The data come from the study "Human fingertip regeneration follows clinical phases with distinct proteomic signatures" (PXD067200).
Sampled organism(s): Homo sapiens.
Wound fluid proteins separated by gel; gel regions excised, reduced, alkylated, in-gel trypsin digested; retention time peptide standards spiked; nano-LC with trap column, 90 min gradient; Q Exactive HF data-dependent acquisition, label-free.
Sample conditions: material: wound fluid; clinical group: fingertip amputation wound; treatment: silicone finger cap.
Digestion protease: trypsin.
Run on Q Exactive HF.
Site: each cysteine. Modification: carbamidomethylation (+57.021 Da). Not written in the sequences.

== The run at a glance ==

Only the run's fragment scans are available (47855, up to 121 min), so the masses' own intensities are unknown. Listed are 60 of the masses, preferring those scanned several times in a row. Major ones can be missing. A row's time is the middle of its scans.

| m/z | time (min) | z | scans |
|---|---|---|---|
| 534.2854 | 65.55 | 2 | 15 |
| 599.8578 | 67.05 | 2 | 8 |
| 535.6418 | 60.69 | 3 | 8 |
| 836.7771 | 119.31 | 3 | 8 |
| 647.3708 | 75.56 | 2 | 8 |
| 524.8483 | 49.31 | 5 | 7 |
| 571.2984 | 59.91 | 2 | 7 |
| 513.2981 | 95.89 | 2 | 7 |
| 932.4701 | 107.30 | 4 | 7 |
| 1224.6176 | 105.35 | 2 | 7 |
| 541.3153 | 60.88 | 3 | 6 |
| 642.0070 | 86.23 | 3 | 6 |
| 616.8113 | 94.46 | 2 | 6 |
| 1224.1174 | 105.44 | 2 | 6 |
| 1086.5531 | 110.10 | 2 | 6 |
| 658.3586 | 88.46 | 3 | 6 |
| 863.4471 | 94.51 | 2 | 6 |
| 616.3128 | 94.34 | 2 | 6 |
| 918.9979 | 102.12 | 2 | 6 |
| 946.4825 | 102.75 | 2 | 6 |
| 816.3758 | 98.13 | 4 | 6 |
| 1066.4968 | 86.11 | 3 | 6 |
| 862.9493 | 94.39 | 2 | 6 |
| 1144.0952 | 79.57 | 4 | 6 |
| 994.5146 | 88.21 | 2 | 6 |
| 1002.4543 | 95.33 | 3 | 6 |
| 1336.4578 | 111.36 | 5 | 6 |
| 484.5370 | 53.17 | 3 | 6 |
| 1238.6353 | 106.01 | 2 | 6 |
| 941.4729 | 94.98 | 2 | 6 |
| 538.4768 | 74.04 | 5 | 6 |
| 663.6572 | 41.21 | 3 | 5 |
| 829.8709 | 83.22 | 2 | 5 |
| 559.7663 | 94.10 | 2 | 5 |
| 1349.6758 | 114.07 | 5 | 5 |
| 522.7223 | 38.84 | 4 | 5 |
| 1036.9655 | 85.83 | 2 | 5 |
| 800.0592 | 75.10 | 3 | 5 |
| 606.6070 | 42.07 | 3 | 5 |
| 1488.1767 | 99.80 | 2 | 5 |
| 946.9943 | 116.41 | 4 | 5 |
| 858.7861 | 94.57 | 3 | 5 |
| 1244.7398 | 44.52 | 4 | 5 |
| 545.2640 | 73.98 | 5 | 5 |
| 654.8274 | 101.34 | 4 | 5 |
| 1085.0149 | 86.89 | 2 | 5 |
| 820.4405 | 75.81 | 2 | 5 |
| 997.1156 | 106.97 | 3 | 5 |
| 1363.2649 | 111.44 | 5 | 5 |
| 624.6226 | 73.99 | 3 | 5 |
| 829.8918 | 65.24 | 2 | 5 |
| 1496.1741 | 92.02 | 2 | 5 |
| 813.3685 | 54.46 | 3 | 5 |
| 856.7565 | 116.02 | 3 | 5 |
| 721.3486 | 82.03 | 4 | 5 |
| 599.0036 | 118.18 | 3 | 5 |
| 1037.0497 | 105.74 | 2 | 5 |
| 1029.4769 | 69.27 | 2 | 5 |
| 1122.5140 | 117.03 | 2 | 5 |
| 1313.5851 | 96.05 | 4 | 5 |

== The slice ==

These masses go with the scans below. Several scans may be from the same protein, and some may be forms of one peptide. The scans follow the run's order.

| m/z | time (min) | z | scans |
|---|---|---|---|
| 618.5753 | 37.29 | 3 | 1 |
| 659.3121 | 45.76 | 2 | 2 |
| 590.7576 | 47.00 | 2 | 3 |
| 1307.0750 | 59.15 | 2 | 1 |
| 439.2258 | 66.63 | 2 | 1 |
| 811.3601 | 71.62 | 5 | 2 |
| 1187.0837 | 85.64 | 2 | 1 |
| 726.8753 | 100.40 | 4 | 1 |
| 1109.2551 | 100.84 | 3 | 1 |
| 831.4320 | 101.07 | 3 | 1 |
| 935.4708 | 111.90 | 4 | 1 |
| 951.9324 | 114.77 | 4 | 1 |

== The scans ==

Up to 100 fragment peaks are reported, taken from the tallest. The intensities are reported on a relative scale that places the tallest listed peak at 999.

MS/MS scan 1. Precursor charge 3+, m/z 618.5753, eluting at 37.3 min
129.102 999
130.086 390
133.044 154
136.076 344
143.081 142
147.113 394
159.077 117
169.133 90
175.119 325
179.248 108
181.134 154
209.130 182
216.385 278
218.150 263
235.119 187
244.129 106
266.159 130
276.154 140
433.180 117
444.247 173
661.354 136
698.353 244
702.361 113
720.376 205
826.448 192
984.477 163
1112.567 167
Interpreted peaks: nothing assigned
Peptide call: not identified

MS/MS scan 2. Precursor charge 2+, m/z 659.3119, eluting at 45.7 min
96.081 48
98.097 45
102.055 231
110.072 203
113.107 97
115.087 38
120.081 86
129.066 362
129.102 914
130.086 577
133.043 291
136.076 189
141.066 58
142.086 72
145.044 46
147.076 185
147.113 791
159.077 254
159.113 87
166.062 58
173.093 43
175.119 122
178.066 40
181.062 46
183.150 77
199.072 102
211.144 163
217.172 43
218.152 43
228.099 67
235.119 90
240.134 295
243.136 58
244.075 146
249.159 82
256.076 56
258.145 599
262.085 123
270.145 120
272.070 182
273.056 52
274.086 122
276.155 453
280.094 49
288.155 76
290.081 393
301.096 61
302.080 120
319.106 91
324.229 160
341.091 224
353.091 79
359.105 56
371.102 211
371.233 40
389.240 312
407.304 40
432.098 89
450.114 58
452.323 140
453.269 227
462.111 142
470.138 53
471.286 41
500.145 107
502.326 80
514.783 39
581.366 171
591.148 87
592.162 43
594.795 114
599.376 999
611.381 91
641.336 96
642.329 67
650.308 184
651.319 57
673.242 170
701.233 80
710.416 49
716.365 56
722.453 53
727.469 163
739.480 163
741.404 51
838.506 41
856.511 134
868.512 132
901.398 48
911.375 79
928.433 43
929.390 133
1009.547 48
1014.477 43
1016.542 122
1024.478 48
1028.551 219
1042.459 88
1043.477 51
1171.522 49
Interpreted peaks: nothing assigned
Peptide call: no peptide assigned

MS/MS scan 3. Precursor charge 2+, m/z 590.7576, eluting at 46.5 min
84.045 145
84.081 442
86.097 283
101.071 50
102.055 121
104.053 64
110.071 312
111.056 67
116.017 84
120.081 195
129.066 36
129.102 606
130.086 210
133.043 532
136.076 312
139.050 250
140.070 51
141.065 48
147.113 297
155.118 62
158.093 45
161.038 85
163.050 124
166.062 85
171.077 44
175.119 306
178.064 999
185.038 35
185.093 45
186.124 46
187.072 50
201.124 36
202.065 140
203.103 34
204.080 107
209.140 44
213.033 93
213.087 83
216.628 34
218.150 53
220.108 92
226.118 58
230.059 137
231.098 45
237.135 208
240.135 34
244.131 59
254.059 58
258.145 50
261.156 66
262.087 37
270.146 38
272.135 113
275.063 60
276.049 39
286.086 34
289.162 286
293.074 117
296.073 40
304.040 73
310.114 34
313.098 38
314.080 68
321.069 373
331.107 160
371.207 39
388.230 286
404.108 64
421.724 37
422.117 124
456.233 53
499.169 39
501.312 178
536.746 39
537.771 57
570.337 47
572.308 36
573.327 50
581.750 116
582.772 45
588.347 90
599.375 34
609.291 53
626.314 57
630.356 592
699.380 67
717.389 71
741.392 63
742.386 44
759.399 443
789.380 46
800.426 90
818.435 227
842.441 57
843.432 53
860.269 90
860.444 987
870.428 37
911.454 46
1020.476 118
Interpreted peaks: y1 +R 175.119; y6 759.399; y7 +T 860.444; y8 +C 1020.476; b2 +CC 321.069; b3 +T 422.117; y1-NH3 158.093; y6-H2O 741.392; y7-H2O 842.441; y7-H2O 2+ 421.724; b3-H2O 404.108; a1 133.043; a2 293.074; p-H2O 2+ 581.750; E-H2O immonium 84.045; K-NH3 immonium 84.081; E immonium 102.055
Peptide call: CCTKPESE[+14.0157]R
Chance of being right: 40%
Close rivals: CCTKPE[+14.0157]SER [40%]; CCTK[+14.0157]PESER [5%]
The doubt is over which residue is modified.
From: Albumin (ALB, P02769, Bos taurus), a common contaminant

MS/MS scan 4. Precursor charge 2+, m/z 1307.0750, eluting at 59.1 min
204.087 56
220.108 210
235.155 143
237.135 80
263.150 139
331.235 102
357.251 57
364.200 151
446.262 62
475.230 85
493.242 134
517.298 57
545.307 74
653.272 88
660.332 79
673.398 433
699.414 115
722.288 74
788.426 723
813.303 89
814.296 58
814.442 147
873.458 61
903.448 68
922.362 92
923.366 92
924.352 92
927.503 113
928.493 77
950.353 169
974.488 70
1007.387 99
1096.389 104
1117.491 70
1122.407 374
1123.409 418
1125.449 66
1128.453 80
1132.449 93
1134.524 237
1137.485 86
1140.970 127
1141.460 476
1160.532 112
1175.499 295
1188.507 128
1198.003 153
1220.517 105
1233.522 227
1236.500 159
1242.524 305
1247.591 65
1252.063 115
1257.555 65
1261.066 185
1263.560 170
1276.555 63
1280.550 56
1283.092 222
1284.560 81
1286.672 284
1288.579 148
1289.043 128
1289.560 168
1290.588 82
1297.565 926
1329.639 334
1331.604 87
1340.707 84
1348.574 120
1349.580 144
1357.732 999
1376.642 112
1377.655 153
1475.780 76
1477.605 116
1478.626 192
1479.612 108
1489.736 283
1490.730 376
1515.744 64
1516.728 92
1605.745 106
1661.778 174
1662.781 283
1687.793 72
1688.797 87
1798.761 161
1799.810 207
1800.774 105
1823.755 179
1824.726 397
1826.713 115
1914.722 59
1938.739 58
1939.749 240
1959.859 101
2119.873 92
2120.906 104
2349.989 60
Interpreted peaks: y3 +LAK 331.235; y4 +D 446.262; y5 +A 517.298; y6 +R 673.398; y7 +D 788.426; y8 +D 903.448; y9 +A 974.488; y10 +C 1134.524; y11 +E 1263.560; y12 +L 1376.642; y13 +L 1489.736; y15 +GD 1661.778; y20 2+ 1188.507; b2 +VH 237.135; b12 1478.626; b15 +CAD 1824.726; b16 +D 1939.749; b19 2+ +RAD 1141.460; b20 2+ +L 1198.003; b21 2+ +A 1233.522; y10-NH3 1117.491; b11-H2O 1331.604; b19-H2O 2+ 1132.449; p-H2O 2+ 1297.565; y12 M+1 1377.655; y13 M+1 1490.730; y15 M+1 1662.781
Peptide call: VHKECCHGDLLECADDRADLAK isolated at M+1
Chance of being right: 75%
Close rivals: -
From: Albumin (ALB, P02769, Bos taurus), a common contaminant, if the peptide is right

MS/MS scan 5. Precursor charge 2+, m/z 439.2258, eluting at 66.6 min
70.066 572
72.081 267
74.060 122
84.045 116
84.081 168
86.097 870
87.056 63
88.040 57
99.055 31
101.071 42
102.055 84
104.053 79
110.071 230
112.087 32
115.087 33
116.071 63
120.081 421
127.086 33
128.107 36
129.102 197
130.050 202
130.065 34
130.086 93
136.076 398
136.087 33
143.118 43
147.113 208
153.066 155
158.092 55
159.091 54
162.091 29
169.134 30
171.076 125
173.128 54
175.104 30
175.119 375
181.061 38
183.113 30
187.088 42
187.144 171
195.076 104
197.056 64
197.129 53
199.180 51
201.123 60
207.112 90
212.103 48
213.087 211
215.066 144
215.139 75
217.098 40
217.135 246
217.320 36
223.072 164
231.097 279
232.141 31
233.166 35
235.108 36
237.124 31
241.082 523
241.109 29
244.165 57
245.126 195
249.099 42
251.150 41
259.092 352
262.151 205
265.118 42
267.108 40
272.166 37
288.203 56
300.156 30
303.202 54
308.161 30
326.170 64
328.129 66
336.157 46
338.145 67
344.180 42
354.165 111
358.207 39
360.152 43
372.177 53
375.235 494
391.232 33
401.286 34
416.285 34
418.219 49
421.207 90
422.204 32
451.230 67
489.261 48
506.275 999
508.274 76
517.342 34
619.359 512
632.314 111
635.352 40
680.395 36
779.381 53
Interpreted peaks: y1 +R 175.119; y2 +L 288.203; y4 +AM[+15.9949] 506.275; y5 +I 619.359; b2 +EE 259.092; b3 +I 372.177; y1-NH3 158.092; y4-NH3 2+ 245.126; b2-H2O 241.082; b3-H2O 354.165; a1 102.055; a2 231.097; a3 344.180; E-H2O immonium 84.045; L/I immonium 86.097; M immonium 104.053; R-NH3 immonium 112.087
Peptide call: EEIAM[+15.9949]LR
Chance of being right: 95%
Close rivals: -
From: POTE ankyrin domain family member E (POTEE, Q6S8J3) (or a close relative)

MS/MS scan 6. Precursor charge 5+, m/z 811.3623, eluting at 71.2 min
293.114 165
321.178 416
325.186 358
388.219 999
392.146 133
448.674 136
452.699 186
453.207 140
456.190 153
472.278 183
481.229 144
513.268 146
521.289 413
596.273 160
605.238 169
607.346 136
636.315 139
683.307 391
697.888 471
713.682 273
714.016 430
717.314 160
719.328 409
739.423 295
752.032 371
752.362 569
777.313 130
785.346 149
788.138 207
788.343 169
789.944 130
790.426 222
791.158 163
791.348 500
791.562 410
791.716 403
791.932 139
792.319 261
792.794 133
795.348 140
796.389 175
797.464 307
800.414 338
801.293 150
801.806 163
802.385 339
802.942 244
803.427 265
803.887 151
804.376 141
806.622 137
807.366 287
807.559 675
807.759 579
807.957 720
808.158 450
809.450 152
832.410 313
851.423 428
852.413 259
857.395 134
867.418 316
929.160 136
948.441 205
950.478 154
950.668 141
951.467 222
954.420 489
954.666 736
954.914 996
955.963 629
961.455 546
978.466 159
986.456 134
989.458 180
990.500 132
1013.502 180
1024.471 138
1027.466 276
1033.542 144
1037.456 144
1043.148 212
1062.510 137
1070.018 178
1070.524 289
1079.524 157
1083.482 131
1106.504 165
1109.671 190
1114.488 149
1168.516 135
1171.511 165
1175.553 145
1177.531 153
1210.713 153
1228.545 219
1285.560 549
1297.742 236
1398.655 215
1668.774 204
Interpreted peaks: y8 857.395; y9 +E 986.456; y22 2+ 1114.488; y24 2+ +EV 1228.545; p-NH3 5+ 807.366
Peptide call: FSPFLQTAEDNTQDEVAGAPADHHGPSDEEQGSPPEDK isolated at M+3
Chance of being right: 55%
Close rivals: -
From: Ras-responsive element-binding protein 1 (RREB1, Q92766), if the peptide is right

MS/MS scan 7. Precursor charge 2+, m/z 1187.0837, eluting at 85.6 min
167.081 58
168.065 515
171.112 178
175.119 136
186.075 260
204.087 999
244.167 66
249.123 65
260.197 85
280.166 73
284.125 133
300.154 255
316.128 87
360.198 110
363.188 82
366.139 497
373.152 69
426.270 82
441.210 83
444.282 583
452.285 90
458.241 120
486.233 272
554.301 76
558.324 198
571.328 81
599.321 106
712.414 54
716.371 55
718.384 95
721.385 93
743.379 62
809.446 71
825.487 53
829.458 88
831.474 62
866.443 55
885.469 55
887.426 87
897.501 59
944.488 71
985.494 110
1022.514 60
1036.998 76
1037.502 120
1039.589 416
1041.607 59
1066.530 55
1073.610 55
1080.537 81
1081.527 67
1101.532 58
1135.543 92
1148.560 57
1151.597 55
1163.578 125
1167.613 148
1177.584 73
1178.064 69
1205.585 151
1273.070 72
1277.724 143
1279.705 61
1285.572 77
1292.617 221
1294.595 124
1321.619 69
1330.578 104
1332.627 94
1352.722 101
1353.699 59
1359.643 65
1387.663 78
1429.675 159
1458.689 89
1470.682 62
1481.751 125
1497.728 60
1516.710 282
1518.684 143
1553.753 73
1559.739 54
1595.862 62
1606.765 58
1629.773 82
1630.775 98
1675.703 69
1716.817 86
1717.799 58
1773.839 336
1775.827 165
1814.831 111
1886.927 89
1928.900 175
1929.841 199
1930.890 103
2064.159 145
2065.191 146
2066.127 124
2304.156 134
Interpreted peaks: y2 +LK 260.197; y4 +PS 444.282; y5 +N 558.324; y6 +Y 721.385; y8 +TY 985.494; y13 1516.710; y14 +I 1629.773; y15 +S 1716.817; y16 +G 1773.839; y16 2+ 887.426; y17 +I 1886.927; y18 2+ +W 1036.998; y19 2+ +E 1101.532; b2 +GL 171.112; b3 +E 300.154; b4 +W 486.233; b5 +I 599.321; b7 +GS 743.379; b13 1387.663; b16 +TYY 1814.831; b17 +N 1928.900; y4-H2O 426.270; y7-H2O 866.443; b14-H2O 1470.682; a4 458.241; a5 571.328; p-H2O 2+ 1177.584; p-NH3 2+ 1178.064; y18 2+ M+1 1037.502; y14 M+1 1630.775
Peptide call: GLEWIGSIYHSGSTYYNPSLK isolated at M+1
Chance of being right: 99%
Close rivals: -
From: Immunoglobulin heavy variable 4-38-2 (IGHV4-38-2, P0DP08)

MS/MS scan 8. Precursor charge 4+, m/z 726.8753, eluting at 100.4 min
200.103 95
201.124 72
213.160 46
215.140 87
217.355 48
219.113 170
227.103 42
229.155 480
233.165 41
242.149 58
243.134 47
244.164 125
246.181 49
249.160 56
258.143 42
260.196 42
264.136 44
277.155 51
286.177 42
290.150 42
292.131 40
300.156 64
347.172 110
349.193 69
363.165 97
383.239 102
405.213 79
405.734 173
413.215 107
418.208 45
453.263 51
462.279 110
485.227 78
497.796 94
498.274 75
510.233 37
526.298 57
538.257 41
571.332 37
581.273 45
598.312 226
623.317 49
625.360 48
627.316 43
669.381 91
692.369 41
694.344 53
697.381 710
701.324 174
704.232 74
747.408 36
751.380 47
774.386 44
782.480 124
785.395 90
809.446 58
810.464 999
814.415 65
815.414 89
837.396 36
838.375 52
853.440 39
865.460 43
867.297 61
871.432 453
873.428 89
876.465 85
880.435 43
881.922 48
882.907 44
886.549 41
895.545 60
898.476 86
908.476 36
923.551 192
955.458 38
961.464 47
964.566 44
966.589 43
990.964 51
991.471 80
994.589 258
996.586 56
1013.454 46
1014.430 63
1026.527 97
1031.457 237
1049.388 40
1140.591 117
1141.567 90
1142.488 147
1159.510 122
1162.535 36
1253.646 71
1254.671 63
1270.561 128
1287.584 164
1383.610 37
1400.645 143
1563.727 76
Interpreted peaks: y2 +VK 246.181; y3 +H 383.239; y5 +DE 627.316; y6 +F 774.386; y7 +P 871.432; y8 +C 1031.457; y9 +Q 1159.510; y10 +Q 1287.584; y11 +L 1400.645; y12 +Y 1563.727; b14 2+ 809.446; b16 3+ +QQ 625.360; y2-NH3 229.155; y8-H2O 1013.454; y8-NH3 1014.430; y9-NH3 1142.488; y10-NH3 1270.561; y11-NH3 1383.610; y13-H2O 2+ 837.396; FSQ internal 363.165; QYL internal 405.213
Peptide call: HFKGLVLIAFSQYLQQCPFDEHVK
Chance of being right: 90%
Close rivals: -
From: Albumin (ALB, P02769, Bos taurus), a common contaminant

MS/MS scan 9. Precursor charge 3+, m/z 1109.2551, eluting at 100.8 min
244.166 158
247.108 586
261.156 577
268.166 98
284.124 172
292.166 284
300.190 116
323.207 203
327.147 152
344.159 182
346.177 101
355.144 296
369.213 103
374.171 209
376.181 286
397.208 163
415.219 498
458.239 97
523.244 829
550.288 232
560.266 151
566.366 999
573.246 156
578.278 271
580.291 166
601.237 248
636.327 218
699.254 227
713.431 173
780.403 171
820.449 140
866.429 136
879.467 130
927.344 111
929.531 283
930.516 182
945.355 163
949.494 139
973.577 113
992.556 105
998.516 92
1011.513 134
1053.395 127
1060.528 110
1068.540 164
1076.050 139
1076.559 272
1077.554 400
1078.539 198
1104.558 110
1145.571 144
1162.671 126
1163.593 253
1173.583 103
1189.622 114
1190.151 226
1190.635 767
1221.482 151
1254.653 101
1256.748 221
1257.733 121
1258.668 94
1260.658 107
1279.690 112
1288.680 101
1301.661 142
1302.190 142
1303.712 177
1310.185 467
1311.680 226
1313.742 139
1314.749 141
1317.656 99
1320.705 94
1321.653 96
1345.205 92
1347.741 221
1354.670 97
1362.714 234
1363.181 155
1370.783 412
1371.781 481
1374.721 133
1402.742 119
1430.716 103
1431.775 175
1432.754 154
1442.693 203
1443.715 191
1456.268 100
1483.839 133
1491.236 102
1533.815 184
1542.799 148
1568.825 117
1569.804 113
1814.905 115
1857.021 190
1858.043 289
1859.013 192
Interpreted peaks: y2 +NK 261.156; y3 +D 376.181; y4 +F 523.244; y5 +I 636.327; y7 +AL 820.449; y8 +E 949.494; y9 +Q 1077.554; y10 +I 1190.635; y11 +L 1303.712; y12 +Q 1431.775; y13 +H 1568.825; y22 2+ 1310.185; b3 +SIV 300.190; b4 +D 415.219; b5 +Y 578.278; b10 1145.571; b11 +L 1258.668; b17 2+ 1011.513; b22 2+ 1288.680; b23 2+ +L 1345.205; y9-NH3 1060.528; y22-NH3 2+ 1301.661; b4-H2O 397.208; b5-H2O 560.266
Peptide call: SIVDYKPNLDLLEQQHQLIQEALIFDNK isolated at M+1
Chance of being right: 90%
Close rivals: -
From: Alpha-actinin-4 (ACTN4, O43707)

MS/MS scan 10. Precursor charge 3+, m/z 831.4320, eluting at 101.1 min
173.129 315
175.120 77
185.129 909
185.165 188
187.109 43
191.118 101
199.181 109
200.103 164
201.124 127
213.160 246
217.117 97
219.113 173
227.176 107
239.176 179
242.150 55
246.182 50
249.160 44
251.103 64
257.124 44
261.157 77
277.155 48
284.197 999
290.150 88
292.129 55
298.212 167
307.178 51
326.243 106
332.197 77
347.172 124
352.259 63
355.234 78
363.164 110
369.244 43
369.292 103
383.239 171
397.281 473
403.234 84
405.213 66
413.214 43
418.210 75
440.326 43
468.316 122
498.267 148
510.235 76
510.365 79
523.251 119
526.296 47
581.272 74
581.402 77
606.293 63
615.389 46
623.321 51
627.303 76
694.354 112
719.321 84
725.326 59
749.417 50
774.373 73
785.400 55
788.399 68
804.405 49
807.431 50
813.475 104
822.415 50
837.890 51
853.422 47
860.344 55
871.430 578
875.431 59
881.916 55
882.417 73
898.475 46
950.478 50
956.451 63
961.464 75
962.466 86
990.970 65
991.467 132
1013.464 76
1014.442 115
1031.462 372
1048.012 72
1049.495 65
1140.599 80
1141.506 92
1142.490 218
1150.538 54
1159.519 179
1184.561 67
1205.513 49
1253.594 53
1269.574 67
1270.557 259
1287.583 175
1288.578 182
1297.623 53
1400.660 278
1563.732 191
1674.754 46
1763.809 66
Relative to scan 8, the neutral mass is about 412.20 Da lighter. Shared peaks include that scan's y5, y6, y7, y8, y9, y10, y11 and y12.
Interpreted peaks: y2 +VK 246.182; y3 +H 383.239; y5 +DE 627.303; y6 +F 774.373; y7 +P 871.430; y8 +C 1031.462; y9 +Q 1159.519; y10 +Q 1287.583; y11 +L 1400.660; y12 +Y 1563.732; y7-H2O 853.422; y8-H2O 1013.464; y8-NH3 1014.442; y9-H2O 1141.506; y9-NH3 1142.490; y10-H2O 1269.574; y10-NH3 1270.557; y13-NH3 1674.754; y13-NH3 2+ 837.890; LIA internal 298.212; LVL internal 326.243; IAF internal 332.197; FSQ internal 363.164; VLIA internal 397.281; QYL internal 405.213; PFDEHV internal 725.326; y10 M+1 1288.578
Peptide call: GLVLIAFSQYLQQCPFDEHVK
Chance of being right: 85%
Close rivals: -
From: Albumin (ALB, P02769, Bos taurus), a common contaminant

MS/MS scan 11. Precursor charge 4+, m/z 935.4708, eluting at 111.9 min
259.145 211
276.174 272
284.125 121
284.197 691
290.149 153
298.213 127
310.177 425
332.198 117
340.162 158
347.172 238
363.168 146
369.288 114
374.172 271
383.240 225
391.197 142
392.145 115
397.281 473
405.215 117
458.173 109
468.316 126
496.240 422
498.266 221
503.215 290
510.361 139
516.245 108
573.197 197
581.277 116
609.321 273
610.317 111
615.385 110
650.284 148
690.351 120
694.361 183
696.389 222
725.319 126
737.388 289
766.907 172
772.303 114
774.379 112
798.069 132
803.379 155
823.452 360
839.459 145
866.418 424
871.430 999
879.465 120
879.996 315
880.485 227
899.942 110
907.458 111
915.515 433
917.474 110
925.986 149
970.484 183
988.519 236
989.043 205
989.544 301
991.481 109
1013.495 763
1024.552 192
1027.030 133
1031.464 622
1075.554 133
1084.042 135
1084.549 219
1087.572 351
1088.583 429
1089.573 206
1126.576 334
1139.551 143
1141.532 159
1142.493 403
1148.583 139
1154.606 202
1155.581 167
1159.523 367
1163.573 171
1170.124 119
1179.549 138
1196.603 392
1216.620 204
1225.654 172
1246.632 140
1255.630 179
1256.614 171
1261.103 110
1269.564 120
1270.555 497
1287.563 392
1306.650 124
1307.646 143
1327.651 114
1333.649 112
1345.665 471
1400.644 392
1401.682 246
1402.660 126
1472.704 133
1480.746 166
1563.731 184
Interpreted peaks: y3 +HVK 383.240; y6 +FDE 774.379; y7 +P 871.430; y8 +C 1031.464; y9 +Q 1159.523; y10 +Q 1287.563; y11 +L 1400.644; y12 +Y 1563.731; y21 2+ 1246.632; b2 +FK 276.174; b3 +D 391.197; b6 +LGE 690.351; b18 2+ 1024.552; b19 2+ +Q 1088.583; b20 2+ +Y 1170.124; y9-H2O 1141.532; y9-NH3 1142.493; y10-H2O 1269.564; y10-NH3 1270.555; b2-NH3 259.145; b3-NH3 374.172; LIA internal 298.213; IAF internal 332.198; FSQ internal 363.168; FDE internal 392.145; VLIA internal 397.281; QYL internal 405.215
Peptide call: FKDLGEEH[+15.9949]FKGLVLIAFSQYLQQCPFDEHVK
Chance of being right: 35%
Close rivals: -
From: Albumin (ALB, P02769, Bos taurus), a common contaminant, if the peptide is right

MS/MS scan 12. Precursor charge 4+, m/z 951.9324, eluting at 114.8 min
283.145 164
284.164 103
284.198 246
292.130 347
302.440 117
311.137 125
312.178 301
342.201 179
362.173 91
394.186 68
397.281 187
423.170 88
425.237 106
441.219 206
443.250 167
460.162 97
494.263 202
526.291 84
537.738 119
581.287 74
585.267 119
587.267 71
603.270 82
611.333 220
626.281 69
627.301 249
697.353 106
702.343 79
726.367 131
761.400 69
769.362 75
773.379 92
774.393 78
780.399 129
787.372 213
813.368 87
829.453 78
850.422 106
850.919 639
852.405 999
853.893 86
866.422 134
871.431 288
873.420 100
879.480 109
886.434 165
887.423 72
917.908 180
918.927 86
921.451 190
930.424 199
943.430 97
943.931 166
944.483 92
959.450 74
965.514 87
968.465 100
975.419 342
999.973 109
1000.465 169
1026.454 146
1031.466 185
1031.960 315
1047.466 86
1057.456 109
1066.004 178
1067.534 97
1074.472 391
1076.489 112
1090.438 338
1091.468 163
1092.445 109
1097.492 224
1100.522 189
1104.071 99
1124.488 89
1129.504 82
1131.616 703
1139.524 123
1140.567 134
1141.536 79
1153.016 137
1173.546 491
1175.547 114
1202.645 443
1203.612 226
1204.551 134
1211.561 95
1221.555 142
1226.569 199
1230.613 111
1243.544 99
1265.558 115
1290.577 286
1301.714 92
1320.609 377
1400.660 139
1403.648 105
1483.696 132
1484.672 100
Interpreted peaks: y2 +HR 312.178; y3 +E 441.219; y4 +W 627.301; y5 +V 726.367; y6 +M[+15.9949] 873.420; y7 +G 930.424; y8 +C 1090.438; y10 +SL 1290.577; y11 +L 1403.648; y11 2+ 702.343; y15 2+ 917.908; y16 2+ +D 975.419; y17 2+ +I 1031.960; y18 2+ +M 1097.492; b5 603.270; b8 +NLE 959.450; b9 +D 1074.472; b9 2+ 537.738; b10 +V 1173.546; b10 2+ 587.267; b11 +F 1320.609; b12 +Y 1483.696; y7-CH4SO 866.422; y8-CH4SO 1026.454; y10-CH4SO 1226.569; y16-CH4SO 2+ 943.430; y17-CH4SO 2+ 999.973; y19-NH3 2+ 1153.016; b5-H2O 585.267; b7-NH3 813.368; b9-NH3 1057.456; DVF internal 362.173; YQM internal 423.170; y16-CH4SO 2+ M+1 943.931
Peptide call: VKDMENLEDVFYQMIDESQSLSLCGM[+15.9949]VWEHR
Chance of being right: 99%
Close rivals: -
From: Complement factor B (CFB, P00751)

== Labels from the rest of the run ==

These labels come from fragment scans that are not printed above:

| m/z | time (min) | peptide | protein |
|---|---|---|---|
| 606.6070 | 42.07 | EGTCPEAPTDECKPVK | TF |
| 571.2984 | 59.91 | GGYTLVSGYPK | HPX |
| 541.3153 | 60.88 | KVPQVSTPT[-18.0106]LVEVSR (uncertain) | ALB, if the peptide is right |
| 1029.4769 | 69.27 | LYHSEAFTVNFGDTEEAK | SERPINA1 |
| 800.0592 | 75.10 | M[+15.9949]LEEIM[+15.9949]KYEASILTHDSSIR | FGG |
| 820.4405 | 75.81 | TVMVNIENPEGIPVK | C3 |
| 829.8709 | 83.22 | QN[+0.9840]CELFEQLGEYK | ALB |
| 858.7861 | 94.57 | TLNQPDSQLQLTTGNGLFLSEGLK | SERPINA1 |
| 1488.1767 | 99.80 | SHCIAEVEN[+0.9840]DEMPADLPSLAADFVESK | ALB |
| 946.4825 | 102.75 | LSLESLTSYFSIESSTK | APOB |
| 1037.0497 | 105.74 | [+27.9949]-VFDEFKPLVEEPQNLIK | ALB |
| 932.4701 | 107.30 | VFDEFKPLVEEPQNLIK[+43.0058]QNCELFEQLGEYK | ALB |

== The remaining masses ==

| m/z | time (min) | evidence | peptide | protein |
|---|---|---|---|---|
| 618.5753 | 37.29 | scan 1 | unknown | - |
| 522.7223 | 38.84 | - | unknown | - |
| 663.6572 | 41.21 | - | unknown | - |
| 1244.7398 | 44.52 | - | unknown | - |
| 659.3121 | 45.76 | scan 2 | unknown | - |
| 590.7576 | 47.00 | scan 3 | CCTKPESE[+14.0157]R (site uncertain) | ALB of Bos taurus, a contaminant |
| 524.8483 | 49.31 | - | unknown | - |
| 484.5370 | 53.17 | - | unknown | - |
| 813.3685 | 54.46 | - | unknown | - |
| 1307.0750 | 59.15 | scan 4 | VHKECCHGDLLECADDRADLAK isolated at M+1 (uncertain) | ALB of Bos taurus, a contaminant, if the peptide is right |
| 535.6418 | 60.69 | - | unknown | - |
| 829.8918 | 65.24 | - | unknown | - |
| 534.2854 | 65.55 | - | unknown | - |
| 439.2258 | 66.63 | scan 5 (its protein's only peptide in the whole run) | EEIAM[+15.9949]LR | POTEE (or a close relative) (rests on one peptide) |
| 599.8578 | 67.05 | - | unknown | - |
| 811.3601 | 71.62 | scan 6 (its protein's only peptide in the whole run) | FSPFLQTAEDNTQDEVAGAPADHHGPSDEEQGSPPEDK isolated at M+3 (uncertain) | RREB1, if the peptide is right (rests on one peptide) |
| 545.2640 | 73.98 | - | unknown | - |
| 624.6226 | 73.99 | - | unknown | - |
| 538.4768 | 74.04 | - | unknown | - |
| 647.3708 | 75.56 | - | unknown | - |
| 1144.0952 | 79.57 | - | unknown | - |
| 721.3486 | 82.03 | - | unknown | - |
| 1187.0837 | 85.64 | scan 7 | GLEWIGSIYHSGSTYYNPSLK isolated at M+1 | IGHV4-38-2 |
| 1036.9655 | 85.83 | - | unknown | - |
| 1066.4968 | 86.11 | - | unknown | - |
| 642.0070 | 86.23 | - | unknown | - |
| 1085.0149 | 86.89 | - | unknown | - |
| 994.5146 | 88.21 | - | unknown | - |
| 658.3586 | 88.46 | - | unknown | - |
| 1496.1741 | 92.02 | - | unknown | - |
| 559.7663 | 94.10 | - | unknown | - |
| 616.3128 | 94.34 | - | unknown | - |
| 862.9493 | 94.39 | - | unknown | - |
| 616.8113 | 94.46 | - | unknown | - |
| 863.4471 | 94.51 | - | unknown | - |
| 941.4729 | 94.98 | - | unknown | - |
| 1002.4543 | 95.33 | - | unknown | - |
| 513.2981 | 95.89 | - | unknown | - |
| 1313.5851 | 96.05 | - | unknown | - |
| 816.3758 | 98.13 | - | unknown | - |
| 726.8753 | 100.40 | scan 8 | HFKGLVLIAFSQYLQQCPFDEHVK | ALB of Bos taurus, a contaminant |
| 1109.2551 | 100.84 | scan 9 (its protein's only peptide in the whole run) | SIVDYKPNLDLLEQQHQLIQEALIFDNK isolated at M+1 | ACTN4 (rests on one peptide) |
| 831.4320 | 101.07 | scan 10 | GLVLIAFSQYLQQCPFDEHVK | ALB of Bos taurus, a contaminant |
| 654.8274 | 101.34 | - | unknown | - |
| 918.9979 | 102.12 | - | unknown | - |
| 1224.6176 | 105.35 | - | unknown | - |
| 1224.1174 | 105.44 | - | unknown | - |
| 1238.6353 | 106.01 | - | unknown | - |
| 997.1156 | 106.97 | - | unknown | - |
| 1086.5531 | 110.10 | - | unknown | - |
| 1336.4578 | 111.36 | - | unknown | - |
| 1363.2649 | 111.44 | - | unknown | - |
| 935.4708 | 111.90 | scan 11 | FKDLGEEH[+15.9949]FKGLVLIAFSQYLQQCPFDEHVK (only a guess) | ALB of Bos taurus, a contaminant, if the peptide is right |
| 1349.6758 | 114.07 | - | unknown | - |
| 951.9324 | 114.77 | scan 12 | VKDMENLEDVFYQMIDESQSLSLCGM[+15.9949]VWEHR | CFB |
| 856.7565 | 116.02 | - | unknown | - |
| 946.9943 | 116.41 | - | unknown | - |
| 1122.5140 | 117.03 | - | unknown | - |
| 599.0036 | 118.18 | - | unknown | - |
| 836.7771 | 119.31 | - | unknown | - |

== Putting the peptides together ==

- Scans 3, 8 and 10: 3 peptides of Albumin (ALB, P02769, Bos taurus), a common contaminant. These scans cover residues 42-65 and 460-468 of its 607 residues. Scans 4 and 11 may belong here too.